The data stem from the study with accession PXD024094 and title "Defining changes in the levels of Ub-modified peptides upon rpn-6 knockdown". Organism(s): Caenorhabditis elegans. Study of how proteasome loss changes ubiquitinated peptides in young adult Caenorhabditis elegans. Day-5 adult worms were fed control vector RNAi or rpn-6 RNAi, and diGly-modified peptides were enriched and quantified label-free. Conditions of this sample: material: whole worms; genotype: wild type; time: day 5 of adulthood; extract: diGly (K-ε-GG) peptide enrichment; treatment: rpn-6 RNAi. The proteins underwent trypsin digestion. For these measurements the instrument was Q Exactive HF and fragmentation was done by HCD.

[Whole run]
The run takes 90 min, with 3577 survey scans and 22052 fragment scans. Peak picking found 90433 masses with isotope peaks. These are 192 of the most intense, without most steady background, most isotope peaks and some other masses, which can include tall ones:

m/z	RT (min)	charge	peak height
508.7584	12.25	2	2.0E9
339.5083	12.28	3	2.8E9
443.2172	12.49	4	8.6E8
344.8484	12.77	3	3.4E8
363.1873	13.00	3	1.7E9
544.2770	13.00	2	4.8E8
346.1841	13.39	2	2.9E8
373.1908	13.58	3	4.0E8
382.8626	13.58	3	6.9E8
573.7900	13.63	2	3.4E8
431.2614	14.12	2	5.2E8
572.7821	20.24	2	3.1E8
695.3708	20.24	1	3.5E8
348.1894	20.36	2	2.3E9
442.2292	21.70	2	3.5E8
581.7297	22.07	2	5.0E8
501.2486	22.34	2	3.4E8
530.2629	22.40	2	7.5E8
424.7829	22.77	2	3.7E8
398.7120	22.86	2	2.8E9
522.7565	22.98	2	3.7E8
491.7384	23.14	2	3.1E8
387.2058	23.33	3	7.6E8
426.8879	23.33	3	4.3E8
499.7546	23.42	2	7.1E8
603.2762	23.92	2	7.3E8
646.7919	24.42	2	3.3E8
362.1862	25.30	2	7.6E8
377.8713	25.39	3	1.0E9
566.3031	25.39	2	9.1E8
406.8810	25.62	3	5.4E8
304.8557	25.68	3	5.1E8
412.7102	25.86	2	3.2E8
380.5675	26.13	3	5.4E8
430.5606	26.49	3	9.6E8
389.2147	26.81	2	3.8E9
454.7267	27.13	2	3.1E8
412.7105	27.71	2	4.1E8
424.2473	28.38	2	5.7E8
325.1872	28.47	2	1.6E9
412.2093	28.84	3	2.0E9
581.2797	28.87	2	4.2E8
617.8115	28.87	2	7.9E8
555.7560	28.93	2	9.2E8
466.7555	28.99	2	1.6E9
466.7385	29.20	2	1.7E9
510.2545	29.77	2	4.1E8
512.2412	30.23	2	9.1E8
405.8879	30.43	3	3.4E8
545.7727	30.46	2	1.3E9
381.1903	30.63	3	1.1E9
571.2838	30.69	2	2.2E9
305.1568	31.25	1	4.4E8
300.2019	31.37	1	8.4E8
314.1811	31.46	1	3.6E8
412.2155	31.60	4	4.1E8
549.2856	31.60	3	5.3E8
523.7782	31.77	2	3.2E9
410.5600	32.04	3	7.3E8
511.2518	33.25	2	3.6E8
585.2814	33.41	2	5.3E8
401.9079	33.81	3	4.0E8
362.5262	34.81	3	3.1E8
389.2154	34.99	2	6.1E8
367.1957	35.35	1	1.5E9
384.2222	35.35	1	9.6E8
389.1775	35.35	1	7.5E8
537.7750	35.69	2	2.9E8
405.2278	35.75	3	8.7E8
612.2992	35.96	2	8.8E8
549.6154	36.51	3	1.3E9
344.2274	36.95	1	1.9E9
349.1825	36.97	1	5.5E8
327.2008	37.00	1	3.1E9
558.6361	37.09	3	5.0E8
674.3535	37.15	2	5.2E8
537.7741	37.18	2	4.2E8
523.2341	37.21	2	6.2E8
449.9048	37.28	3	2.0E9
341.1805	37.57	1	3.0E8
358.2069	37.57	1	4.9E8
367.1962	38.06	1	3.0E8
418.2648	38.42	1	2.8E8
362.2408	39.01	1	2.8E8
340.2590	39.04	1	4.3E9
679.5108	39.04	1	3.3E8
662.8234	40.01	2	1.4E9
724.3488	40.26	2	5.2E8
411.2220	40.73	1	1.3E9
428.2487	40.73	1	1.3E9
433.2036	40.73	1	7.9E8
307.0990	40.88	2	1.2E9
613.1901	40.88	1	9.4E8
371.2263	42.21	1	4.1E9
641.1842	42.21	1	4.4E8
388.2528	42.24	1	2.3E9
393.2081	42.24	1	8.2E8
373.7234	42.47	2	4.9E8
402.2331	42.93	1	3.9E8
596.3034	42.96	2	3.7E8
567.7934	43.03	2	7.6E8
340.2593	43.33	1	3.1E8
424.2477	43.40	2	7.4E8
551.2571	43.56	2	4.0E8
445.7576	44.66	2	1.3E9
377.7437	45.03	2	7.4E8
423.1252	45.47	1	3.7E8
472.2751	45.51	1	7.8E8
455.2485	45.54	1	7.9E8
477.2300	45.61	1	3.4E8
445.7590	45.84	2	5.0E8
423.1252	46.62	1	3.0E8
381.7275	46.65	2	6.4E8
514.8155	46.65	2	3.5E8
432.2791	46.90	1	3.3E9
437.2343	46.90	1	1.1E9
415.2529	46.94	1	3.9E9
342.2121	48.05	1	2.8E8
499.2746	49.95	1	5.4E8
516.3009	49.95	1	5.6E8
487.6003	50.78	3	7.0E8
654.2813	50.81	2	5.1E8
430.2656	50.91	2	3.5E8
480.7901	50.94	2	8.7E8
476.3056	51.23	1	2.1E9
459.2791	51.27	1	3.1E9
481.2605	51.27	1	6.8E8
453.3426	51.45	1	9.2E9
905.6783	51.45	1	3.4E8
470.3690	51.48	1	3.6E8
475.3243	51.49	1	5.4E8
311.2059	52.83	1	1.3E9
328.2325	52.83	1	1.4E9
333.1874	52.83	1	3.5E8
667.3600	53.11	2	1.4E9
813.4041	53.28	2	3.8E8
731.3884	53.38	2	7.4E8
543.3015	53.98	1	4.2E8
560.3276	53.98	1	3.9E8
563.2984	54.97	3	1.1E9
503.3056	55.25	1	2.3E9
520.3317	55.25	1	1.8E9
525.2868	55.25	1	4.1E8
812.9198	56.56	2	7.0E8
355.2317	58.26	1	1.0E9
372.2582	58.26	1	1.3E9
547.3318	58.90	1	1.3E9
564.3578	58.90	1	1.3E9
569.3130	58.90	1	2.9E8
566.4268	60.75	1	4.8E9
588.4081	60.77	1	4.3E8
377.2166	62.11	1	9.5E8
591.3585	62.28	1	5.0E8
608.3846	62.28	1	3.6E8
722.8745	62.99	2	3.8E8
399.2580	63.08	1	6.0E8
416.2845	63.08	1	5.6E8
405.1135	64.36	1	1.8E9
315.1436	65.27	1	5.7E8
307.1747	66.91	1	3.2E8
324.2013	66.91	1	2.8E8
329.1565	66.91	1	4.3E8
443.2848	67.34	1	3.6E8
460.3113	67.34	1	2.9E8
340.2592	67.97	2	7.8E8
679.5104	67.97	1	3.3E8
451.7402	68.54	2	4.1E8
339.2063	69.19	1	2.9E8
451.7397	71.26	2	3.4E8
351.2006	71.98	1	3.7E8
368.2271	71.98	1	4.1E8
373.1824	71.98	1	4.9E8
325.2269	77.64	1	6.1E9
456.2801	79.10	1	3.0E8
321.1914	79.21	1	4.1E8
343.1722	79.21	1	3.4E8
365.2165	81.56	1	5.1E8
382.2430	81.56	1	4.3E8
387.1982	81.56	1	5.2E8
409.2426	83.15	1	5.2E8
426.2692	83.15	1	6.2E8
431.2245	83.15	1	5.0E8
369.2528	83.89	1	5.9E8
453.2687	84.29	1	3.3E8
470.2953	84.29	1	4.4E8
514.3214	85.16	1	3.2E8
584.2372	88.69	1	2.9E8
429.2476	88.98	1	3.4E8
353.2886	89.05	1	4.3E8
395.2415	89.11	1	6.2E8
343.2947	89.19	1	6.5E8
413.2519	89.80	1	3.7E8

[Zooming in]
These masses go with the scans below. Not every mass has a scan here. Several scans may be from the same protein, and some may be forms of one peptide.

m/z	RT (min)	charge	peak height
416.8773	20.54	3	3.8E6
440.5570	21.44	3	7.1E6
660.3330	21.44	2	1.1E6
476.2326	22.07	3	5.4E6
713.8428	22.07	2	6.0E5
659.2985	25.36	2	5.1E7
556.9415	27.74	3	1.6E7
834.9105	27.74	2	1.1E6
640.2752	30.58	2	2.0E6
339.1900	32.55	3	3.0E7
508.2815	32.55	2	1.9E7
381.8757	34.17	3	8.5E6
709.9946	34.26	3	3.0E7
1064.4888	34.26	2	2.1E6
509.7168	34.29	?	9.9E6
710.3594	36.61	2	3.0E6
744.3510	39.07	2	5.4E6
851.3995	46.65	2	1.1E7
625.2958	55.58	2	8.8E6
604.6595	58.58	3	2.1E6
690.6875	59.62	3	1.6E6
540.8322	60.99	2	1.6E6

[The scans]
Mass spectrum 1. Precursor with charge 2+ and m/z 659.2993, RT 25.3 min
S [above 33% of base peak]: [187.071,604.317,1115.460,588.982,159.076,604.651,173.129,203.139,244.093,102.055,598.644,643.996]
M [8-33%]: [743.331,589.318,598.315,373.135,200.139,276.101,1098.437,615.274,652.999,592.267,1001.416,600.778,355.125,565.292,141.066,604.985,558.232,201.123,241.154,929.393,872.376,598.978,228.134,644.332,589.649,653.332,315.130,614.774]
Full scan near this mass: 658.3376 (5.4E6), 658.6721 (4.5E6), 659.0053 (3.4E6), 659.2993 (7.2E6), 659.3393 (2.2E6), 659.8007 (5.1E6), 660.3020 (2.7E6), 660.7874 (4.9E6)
Marked peaks: 203.139 is y2, 187.071 is b2, 244.093 is b3, 373.135 is b4, 743.331 is b6, 872.376 is b7, 1001.416 is b8, 1115.460 is b9, 558.232 is b9^2+, 614.774 is b10^2+, 355.125 is b4-H2O, 1098.437 is b9-NH3, 159.076 is a2, 315.130 is int. GEQ, 615.274 is int. K[GG]EEN, 102.055 is Imm-E
Assignment: GEGEQK[GG]EENIA
Reliability: secure
Alternative assignments: nothing close

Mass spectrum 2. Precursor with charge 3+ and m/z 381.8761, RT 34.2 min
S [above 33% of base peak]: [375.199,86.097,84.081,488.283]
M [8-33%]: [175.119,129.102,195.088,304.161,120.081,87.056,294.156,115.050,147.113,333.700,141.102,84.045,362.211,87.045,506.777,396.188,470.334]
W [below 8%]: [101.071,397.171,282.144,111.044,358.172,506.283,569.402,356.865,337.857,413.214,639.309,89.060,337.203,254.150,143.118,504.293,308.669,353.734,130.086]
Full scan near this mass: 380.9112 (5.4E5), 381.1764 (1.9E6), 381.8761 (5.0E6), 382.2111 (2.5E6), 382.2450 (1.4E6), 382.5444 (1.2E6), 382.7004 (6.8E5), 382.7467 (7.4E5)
Marked peaks: 175.119 is y1, 304.161 is y2, 375.199 is y3, 488.283 is y4, 358.172 is y3-NH3, 282.144 is b3-NH3, 396.188 is b4-H2O, 397.171 is b4-NH3, 639.309 is b5-NH3, 101.071 is a1, 84.045 is Imm-E-H2O, 86.097 is Imm-L/I
Assignment: QGLDK[GG]LAER
Reliability: secure
Alternative assignments: nothing close

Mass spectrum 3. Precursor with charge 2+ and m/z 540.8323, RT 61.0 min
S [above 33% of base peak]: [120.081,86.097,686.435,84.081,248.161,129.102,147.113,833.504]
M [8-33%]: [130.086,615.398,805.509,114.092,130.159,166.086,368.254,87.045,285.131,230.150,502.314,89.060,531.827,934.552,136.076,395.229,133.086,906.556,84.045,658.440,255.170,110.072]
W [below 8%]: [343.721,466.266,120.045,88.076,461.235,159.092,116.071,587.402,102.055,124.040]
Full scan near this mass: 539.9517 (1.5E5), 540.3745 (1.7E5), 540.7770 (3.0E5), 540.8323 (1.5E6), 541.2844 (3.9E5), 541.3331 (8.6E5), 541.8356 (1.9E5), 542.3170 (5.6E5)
Marked peaks: 147.113 is y1, 248.161 is y2, 395.229 is y3, 466.266 is y4, 502.314 is b4, 615.398 is b5, 686.435 is b6, 343.721 is b6^2+, 833.504 is b7, 934.552 is b8, 129.102 is y1-H2O, 130.086 is y1-NH3, 230.150 is y2-H2O, 587.402 is a5, 658.440 is a6, 805.509 is a7, 906.556 is a8, 531.827 is p-H2O^2+, 84.081 is Imm-K-NH3, 86.097 is Imm-L/I, 120.081 is Imm-F
Assignment: RVFVIAFTK
Reliability: secure
Alternative assignments: nothing close

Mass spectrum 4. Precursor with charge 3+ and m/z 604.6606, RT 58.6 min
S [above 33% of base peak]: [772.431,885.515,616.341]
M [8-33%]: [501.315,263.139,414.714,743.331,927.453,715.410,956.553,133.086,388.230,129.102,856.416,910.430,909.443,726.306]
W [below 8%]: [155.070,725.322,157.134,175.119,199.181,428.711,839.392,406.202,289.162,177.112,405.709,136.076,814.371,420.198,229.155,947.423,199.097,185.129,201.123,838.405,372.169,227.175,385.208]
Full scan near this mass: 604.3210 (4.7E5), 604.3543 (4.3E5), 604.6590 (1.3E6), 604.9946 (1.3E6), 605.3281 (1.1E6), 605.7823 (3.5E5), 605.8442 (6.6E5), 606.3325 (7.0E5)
Marked peaks: 175.119 is y1, 289.162 is y2, 388.230 is y3, 501.315 is y4, 616.341 is y5, 715.410 is y6, 772.431 is y7, 885.515 is y8, 956.553 is y9, 743.331 is b5, 372.169 is b5^2+, 856.416 is b6, 428.711 is b6^2+, 927.453 is b7, 725.322 is b5-H2O, 726.306 is b5-NH3, 838.405 is b6-H2O, 839.392 is b6-NH3, 420.198 is b6-NH3^2+, 909.443 is b7-H2O, 910.430 is b7-NH3, 157.134 is int. IA-CO, 185.129 is int. IA, 385.208 is int. IGVD
Assignment: QK[GG]EENIAIGVDLVNR
Reliability: secure
Alternative assignments: nothing close

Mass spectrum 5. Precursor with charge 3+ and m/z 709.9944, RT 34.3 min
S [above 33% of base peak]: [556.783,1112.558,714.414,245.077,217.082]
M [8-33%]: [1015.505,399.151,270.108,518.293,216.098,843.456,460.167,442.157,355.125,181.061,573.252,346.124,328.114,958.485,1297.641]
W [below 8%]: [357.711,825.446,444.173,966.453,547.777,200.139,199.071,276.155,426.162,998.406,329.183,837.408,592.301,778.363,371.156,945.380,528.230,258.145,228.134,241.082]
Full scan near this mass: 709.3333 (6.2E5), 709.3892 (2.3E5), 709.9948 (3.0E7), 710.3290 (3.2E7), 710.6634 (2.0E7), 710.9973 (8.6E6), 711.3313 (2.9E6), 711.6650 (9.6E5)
Marked peaks: 276.155 is y2, 518.293 is y3, 714.414 is y5, 357.711 is y5^2+, 843.456 is y6, 958.485 is y7, 1015.505 is y8, 1112.558 is y9, 556.783 is y9^2+, 592.301 is y10^2+, 1297.641 is y12, 778.363 is y14^2+, 245.077 is b2, 346.124 is b3, 460.167 is b4, 573.252 is b5, 945.380 is b9, 258.145 is y2-H2O, 825.446 is y6-H2O, 547.777 is y9-H2O^2+, 328.114 is b3-H2O, 442.157 is b4-H2O, 998.406 is b10-H2O, 217.082 is a2, 200.139 is int. NI-CO, 216.098 is int. TN, 228.134 is int. NI, 270.108 is int. PGD, 329.183 is int. TNI, 399.151 is int. PGDE
Assignment: DETNIEEGGAPGDEPVK[GG]EK
Reliability: secure
Alternative assignments: nothing close

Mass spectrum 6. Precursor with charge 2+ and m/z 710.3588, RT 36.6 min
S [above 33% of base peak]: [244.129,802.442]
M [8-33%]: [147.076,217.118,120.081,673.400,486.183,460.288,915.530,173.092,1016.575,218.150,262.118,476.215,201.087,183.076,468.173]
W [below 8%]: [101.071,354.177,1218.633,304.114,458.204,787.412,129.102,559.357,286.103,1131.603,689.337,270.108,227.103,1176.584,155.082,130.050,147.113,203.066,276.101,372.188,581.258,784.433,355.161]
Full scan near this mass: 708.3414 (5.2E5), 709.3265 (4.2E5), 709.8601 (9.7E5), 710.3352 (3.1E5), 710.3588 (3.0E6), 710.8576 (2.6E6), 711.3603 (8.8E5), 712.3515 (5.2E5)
Marked peaks: 147.076 is y1, 244.129 is y2, 372.188 is y3, 262.118 is b2, 689.337 is b5, 1176.584 is b9, 130.050 is y1-NH3, 227.103 is y2-NH3, 354.177 is y3-H2O, 355.161 is y3-NH3, 101.071 is Imm-Q, 120.081 is Imm-F
Assignment: FNQGK[GG]VIM[Oxidation]QPQ
Reliability: secure
Alternative assignments: nothing close

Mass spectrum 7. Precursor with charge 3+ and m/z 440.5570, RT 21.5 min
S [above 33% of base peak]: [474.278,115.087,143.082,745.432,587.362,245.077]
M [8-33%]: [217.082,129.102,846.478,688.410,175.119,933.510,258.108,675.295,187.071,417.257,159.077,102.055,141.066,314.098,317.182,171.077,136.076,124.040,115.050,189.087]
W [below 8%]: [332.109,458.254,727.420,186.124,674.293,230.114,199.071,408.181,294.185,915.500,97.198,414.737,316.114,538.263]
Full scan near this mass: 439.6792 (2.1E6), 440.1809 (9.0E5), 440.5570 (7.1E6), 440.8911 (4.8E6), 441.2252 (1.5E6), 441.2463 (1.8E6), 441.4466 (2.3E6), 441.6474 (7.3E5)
Marked peaks: 175.119 is y1, 417.257 is y2, 474.278 is y3, 587.362 is y4, 294.185 is y4^2+, 688.410 is y5, 745.432 is y6, 846.478 is y7, 933.510 is y8, 143.082 is b2, 258.108 is b3, 727.420 is y6-H2O, 414.737 is y7-H2O^2+, 915.500 is y8-H2O, 458.254 is y8-H2O^2+, 115.087 is a2, 230.114 is a3, 141.066 is int. TG-H2O, 159.077 is int. TG, 171.077 is int. ST-H2O, 187.071 is int. AD, 189.087 is int. ST, 199.071 is int. ES-H2O, 217.082 is int. ES, 245.077 is int. DE, 314.098 is int. DES-H2O, 316.114 is int. ADE, 332.109 is int. DES, 102.055 is Imm-E
Assignment: AADESTGTIGK[GG]R
Reliability: secure
Alternative assignments: nothing close

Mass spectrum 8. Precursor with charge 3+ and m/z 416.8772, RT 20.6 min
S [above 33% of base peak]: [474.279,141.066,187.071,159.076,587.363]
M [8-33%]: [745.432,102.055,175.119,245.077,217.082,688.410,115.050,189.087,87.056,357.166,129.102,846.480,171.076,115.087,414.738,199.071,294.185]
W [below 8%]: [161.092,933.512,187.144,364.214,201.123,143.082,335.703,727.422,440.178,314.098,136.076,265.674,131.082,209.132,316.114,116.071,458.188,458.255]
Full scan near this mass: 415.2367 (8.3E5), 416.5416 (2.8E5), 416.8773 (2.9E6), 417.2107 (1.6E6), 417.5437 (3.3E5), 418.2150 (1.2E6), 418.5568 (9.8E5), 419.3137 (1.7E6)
Compared with scan 7, the neutral mass is about 71.04 Da lighter. Recurring here: that scan's y1, y3, y4, y4^2+, y5, y6, y7 and y8. Moved by the same mass: that scan's b3 to 187.071 (b2 here).
Marked peaks: 175.119 is y1, 209.132 is y2^2+, 474.279 is y3, 587.363 is y4, 294.185 is y4^2+, 688.410 is y5, 745.432 is y6, 846.480 is y7, 933.512 is y8, 187.071 is b2, 316.114 is b3, 335.703 is y5-H2O^2+, 727.422 is y6-H2O, 364.214 is y6-H2O^2+, 414.738 is y7-H2O^2+, 458.255 is y8-H2O^2+, 159.076 is a2, 161.092 is int. ST-CO, 171.076 is int. ST-H2O, 189.087 is int. ST, 199.071 is int. ES-H2O, 217.082 is int. ES, 245.077 is int. DE, 102.055 is Imm-E
Assignment: ADESTGTIGK[GG]R
Reliability: secure
Alternative assignments: nothing close

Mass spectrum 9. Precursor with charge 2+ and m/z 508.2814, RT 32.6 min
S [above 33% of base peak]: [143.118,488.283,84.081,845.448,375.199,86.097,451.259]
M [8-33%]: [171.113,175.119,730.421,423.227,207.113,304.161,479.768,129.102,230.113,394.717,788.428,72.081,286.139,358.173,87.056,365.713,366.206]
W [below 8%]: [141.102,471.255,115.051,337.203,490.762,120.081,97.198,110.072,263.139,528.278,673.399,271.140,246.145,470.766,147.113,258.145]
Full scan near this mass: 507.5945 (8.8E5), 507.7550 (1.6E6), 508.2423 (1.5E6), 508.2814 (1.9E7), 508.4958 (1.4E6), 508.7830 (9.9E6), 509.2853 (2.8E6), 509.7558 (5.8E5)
Against scan 2, this peptide measures about 128.06 Da lighter. The peaks in common include scan 2's y1, y2, y3 and y4.
Marked peaks: 175.119 is y1, 304.161 is y2, 375.199 is y3, 488.283 is y4, 730.421 is y5, 365.713 is y5^2+, 845.448 is y6, 423.227 is y6^2+, 479.768 is y7^2+, 171.113 is b2, 286.139 is b3, 528.278 is b4, 358.173 is y3-NH3, 471.255 is y4-NH3, 470.766 is y7-H2O^2+, 143.118 is a2, 258.145 is a3, 86.097 is Imm-L/I
Assignment: GLDK[GG]LAER
Reliability: secure
Alternative assignments: nothing close

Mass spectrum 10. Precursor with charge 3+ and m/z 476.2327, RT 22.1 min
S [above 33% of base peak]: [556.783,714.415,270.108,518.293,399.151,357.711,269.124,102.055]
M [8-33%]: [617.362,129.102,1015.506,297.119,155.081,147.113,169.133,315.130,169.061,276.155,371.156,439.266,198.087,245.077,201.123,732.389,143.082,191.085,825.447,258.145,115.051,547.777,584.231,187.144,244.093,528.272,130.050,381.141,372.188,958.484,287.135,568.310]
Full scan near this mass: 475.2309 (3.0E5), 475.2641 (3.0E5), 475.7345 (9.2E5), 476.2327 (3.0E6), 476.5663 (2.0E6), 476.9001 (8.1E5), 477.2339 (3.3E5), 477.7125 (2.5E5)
Relative to scan 5, this peptide measures about 701.29 Da lighter. Recurring here: scan 5's y2, y3, y5, y5^2+, y7, y8 and y9^2+. Moved by the same mass: that scan's b9 to 244.093 (b3 here).
Marked peaks: 147.113 is y1, 276.155 is y2, 518.293 is y3, 617.362 is y4, 714.415 is y5, 357.711 is y5^2+, 958.484 is y7, 1015.506 is y8, 556.783 is y9^2+, 244.093 is b3, 315.130 is b4, 584.231 is b7, 129.102 is y1-H2O, 258.145 is y2-H2O, 825.447 is y6-H2O, 547.777 is y9-H2O^2+, 169.061 is b2-H2O, 297.119 is b4-H2O, 102.055 is a1, 287.135 is a4, 115.051 is int. GG, 155.081 is int. PG, 245.077 is int. DE, 270.108 is int. PGD, 372.188 is int. K[GG]E, 399.151 is int. PGDE, 439.266 is int. PVK[GG], 568.310 is int. EPVK[GG]
Assignment: EGGAPGDEPVK[GG]EK
Reliability: secure
Alternative assignments: nothing close

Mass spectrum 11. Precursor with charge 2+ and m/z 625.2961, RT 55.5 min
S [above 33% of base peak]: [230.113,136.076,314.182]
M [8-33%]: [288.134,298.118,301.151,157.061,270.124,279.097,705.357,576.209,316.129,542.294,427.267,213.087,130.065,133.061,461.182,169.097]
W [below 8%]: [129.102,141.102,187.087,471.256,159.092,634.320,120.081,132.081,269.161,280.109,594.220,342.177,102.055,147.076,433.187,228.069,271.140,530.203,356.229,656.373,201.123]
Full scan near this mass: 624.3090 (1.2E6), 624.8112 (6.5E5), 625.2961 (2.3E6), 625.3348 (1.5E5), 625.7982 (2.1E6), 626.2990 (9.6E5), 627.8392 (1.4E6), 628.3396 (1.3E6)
Marked peaks: 133.061 is y1, 230.113 is y2, 301.151 is y3, 656.373 is y5, 316.129 is b2, 594.220 is b4, 213.087 is y2-NH3, 298.118 is b2-H2O, 461.182 is b3-H2O, 576.209 is b4-H2O, 102.055 is a1, 288.134 is a2, 141.102 is int. AP-CO, 169.097 is int. AP, 279.097 is int. YD, 314.182 is int. K[GG]A, 356.229 is int. IK[GG], 427.267 is int. IK[GG]A, 471.256 is int. DIK[GG], 542.294 is int. DIK[GG]A, 634.320 is int. YDIK[GG], 136.076 is Imm-Y, 159.092 is Imm-W
Assignment: EWYDIK[GG]APN
Reliability: secure
Alternative assignments: nothing close

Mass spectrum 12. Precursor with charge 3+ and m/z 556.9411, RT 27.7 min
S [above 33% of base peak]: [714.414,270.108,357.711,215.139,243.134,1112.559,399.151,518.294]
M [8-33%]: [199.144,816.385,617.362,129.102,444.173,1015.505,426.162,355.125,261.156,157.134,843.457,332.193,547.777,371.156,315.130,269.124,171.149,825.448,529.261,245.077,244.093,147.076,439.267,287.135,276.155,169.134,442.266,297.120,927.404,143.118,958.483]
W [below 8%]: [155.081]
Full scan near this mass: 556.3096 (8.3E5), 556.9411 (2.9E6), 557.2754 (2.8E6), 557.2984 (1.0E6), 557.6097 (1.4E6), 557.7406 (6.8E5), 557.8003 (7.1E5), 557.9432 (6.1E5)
Compared with scan 10, this peptide measures about 242.13 Da heavier. Recurring here: scan 10's y2, y3, y4, y5, y5^2+, y7 and y8.
Marked peaks: 276.155 is y2, 518.294 is y3, 617.362 is y4, 714.414 is y5, 357.711 is y5^2+, 843.457 is y6, 958.483 is y7, 1015.505 is y8, 1112.559 is y9, 243.134 is b2, 129.102 is y1-H2O, 825.448 is y6-H2O, 547.777 is y9-H2O^2+, 215.139 is a2, 155.081 is int. PG, 244.093 is int. EGG, 245.077 is int. DE, 270.108 is int. PGD, 315.130 is int. EGGA, 399.151 is int. PGDE, 439.267 is int. PVK[GG]
Assignment: IEEGGAPGDEPVK[GG]EK
Reliability: secure
Alternative assignments: nothing close

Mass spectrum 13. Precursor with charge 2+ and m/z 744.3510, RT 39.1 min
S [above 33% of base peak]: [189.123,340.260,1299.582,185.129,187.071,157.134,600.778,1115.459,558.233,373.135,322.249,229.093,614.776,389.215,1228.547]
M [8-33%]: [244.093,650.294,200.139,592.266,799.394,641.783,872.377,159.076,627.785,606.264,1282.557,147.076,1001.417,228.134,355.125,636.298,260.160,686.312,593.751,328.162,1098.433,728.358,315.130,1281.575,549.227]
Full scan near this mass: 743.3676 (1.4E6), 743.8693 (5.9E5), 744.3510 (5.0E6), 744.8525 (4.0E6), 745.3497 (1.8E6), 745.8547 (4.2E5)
Relative to scan 1, this peptide measures about 170.10 Da heavier. Recurring here: that scan's b2, b3, b4, b7, b8, b9, b9^2+ and b10^2+.
Marked peaks: 189.123 is y2, 260.160 is y3, 187.071 is b2, 244.093 is b3, 373.135 is b4, 872.377 is b7, 1001.417 is b8, 1115.459 is b9, 558.233 is b9^2+, 1228.547 is b10, 614.776 is b10^2+, 1299.582 is b11, 650.294 is b11^2+, 355.125 is b4-H2O, 1098.433 is b9-NH3, 549.227 is b9-H2O^2+, 606.264 is b10-NH3^2+, 1281.575 is b11-H2O, 1282.557 is b11-NH3, 641.783 is b11-NH3^2+, 159.076 is a2, 157.134 is int. IA-CO, 185.129 is int. IA, 200.139 is int. NI-CO, 228.134 is int. NI, 315.130 is int. GEQ
Assignment: GEGEQK[GG]EENIAIG
Reliability: secure
Alternative assignments: nothing close

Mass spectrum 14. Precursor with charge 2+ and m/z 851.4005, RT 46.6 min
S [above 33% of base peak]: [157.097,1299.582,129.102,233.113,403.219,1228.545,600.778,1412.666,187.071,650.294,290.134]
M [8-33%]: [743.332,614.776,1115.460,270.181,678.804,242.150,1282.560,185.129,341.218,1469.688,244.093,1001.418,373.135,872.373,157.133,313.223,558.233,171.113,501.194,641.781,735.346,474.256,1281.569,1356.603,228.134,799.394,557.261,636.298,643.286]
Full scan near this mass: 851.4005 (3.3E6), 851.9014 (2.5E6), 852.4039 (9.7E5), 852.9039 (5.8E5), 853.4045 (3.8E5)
Against scan 13, the neutral mass is about 214.10 Da heavier. The peaks in common include that scan's b7, b8, b9, b9^2+, b10, b10^2+, b11 and b11^2+. Shifted by that mass: that scan's y2 to 403.219 (y4 here), y3 to 474.256 (y5 here).
Marked peaks: 233.113 is y2, 290.134 is y3, 403.219 is y4, 474.256 is y5, 187.071 is b2, 244.093 is b3, 373.135 is b4, 501.194 is b5, 743.332 is b6, 872.373 is b7, 1001.418 is b8, 1115.460 is b9, 558.233 is b9^2+, 1228.545 is b10, 614.776 is b10^2+, 1299.582 is b11, 650.294 is b11^2+, 1412.666 is b12, 1469.688 is b13, 735.346 is b13^2+, 1281.569 is b11-H2O, 1282.560 is b11-NH3, 641.781 is b11-NH3^2+, 129.102 is int. GV-CO, 157.097 is int. GV, 157.133 is int. IA-CO, 171.113 is int. IG, 185.129 is int. IA, 228.134 is int. NI, 242.150 is int. AIG, 270.181 is int. IGV, 341.218 is int. AIGV
Assignment: GEGEQK[GG]EENIAIGVD
Reliability: secure
Alternative assignments: nothing close

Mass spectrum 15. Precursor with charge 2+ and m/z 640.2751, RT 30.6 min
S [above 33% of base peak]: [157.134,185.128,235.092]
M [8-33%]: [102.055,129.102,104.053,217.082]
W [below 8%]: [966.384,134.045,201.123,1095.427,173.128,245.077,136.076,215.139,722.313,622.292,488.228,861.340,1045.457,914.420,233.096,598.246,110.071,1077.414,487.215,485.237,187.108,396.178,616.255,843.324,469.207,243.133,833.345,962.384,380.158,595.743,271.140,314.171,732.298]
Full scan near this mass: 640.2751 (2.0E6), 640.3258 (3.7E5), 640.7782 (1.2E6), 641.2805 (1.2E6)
Marked peaks: 134.045 is y1, 235.092 is y2, 722.313 is y5, 966.384 is y7, 1095.427 is y8, 185.128 is b2, 314.171 is b3, 914.420 is b7, 1045.457 is b8, 217.082 is y2-H2O, 833.345 is y6-H2O, 1077.414 is y8-H2O, 157.134 is a2, 215.139 is int. LE-CO, 233.096 is int. MT, 243.133 is int. LE, 245.077 is int. ED, 469.207 is int. DEK[GG]-H2O, 487.215 is int. DEK[GG], 488.228 is int. K[GG]NM, 616.255 is int. EDEK[GG], 102.055 is Imm-E, 104.053 is Imm-M
Assignment: ALEDEK[GG]NMTD
Reliability: secure
Alternative assignments: nothing close

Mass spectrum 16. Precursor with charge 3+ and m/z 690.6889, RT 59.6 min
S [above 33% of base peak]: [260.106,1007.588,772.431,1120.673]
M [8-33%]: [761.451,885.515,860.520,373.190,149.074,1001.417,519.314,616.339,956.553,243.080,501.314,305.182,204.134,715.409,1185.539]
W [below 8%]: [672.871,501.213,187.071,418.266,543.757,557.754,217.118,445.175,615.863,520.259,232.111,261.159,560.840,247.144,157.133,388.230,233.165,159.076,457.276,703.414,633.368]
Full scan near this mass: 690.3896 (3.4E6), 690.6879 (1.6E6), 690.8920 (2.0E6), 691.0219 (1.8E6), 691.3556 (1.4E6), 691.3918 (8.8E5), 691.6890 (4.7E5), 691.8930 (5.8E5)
Relative to scan 4, the neutral mass is about 258.08 Da heavier. Shared peaks include scan 4's y3, y4, y5, y6, y7, y8 and y9. Moved by the same mass, divided by the ion's charge: scan 4's b5 to 1001.417 (b9 here), b5^2+ to 501.213 (b9^2+ here), b6^2+ to 557.754 (b10^2+ here), b7 to 1185.539 (b11 here).
Marked peaks: 388.230 is y3, 501.314 is y4, 616.339 is y5, 715.409 is y6, 772.431 is y7, 885.515 is y8, 956.553 is y9, 187.071 is b2, 1001.417 is b9, 501.213 is b9^2+, 557.754 is b10^2+, 1185.539 is b11, 159.076 is a2
Assignment: GEGEQKEENIAIGVDLVNR
Reliability: secure
Alternative assignments: nothing close

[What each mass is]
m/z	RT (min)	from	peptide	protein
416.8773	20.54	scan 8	ADESTGTIGK[GG]R	aldo-2
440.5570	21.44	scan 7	AADESTGTIGK[GG]R	aldo-2
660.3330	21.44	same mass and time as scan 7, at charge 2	AADESTGTIGK[GG]R	aldo-2
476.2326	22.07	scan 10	EGGAPGDEPVK[GG]EK	cav-1
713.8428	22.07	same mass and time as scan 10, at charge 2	EGGAPGDEPVK[GG]EK	cav-1
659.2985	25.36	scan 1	GEGEQK[GG]EENIA	cav-1
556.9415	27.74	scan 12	IEEGGAPGDEPVK[GG]EK	cav-1
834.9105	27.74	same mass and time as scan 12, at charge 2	IEEGGAPGDEPVK[GG]EK	cav-1
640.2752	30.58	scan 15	ALEDEK[GG]NMTD	rpn-11
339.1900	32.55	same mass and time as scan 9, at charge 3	GLDK[GG]LAER	aldo-2
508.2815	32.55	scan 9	GLDK[GG]LAER	aldo-2
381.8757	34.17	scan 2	QGLDK[GG]LAER	aldo-2
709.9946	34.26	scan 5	DETNIEEGGAPGDEPVK[GG]EK	cav-1
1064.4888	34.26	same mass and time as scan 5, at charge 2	DETNIEEGGAPGDEPVK[GG]EK	cav-1
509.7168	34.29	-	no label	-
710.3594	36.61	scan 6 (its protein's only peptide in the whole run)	FNQGK[GG]VIM[Oxidation]QPQ	Uncharacterized protein (Q09EE6) (rests on one peptide)
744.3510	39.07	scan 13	GEGEQK[GG]EENIAIG	cav-1
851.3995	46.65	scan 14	GEGEQK[GG]EENIAIGVD	cav-1
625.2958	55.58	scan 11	EWYDIK[GG]APN	rps-3A
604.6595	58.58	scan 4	QK[GG]EENIAIGVDLVNR	cav-1
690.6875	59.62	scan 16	GEGEQKEENIAIGVDLVNR	cav-1
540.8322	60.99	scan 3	RVFVIAFTK	rps-3A

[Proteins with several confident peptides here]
- Scans 1, 4, 5, 10, 12, 13, 14 and 16: 8 peptides of Caveolin-1 (cav-1, Q94051). These scans cover residues 56-74 and 87-105 of its 235 residues.
- Scans 2, 7, 8 and 9: 4 peptides of Fructose-bisphosphate aldolase 2 (aldo-2, P46563). These scans cover residues 36-47 and 129-137 of its 366 residues.
- Scans 3 and 11: 2 peptides of Small ribosomal subunit protein eS1 (rps-3A, P48154). These scans cover residues 27-35 and 134-142 of its 257 residues.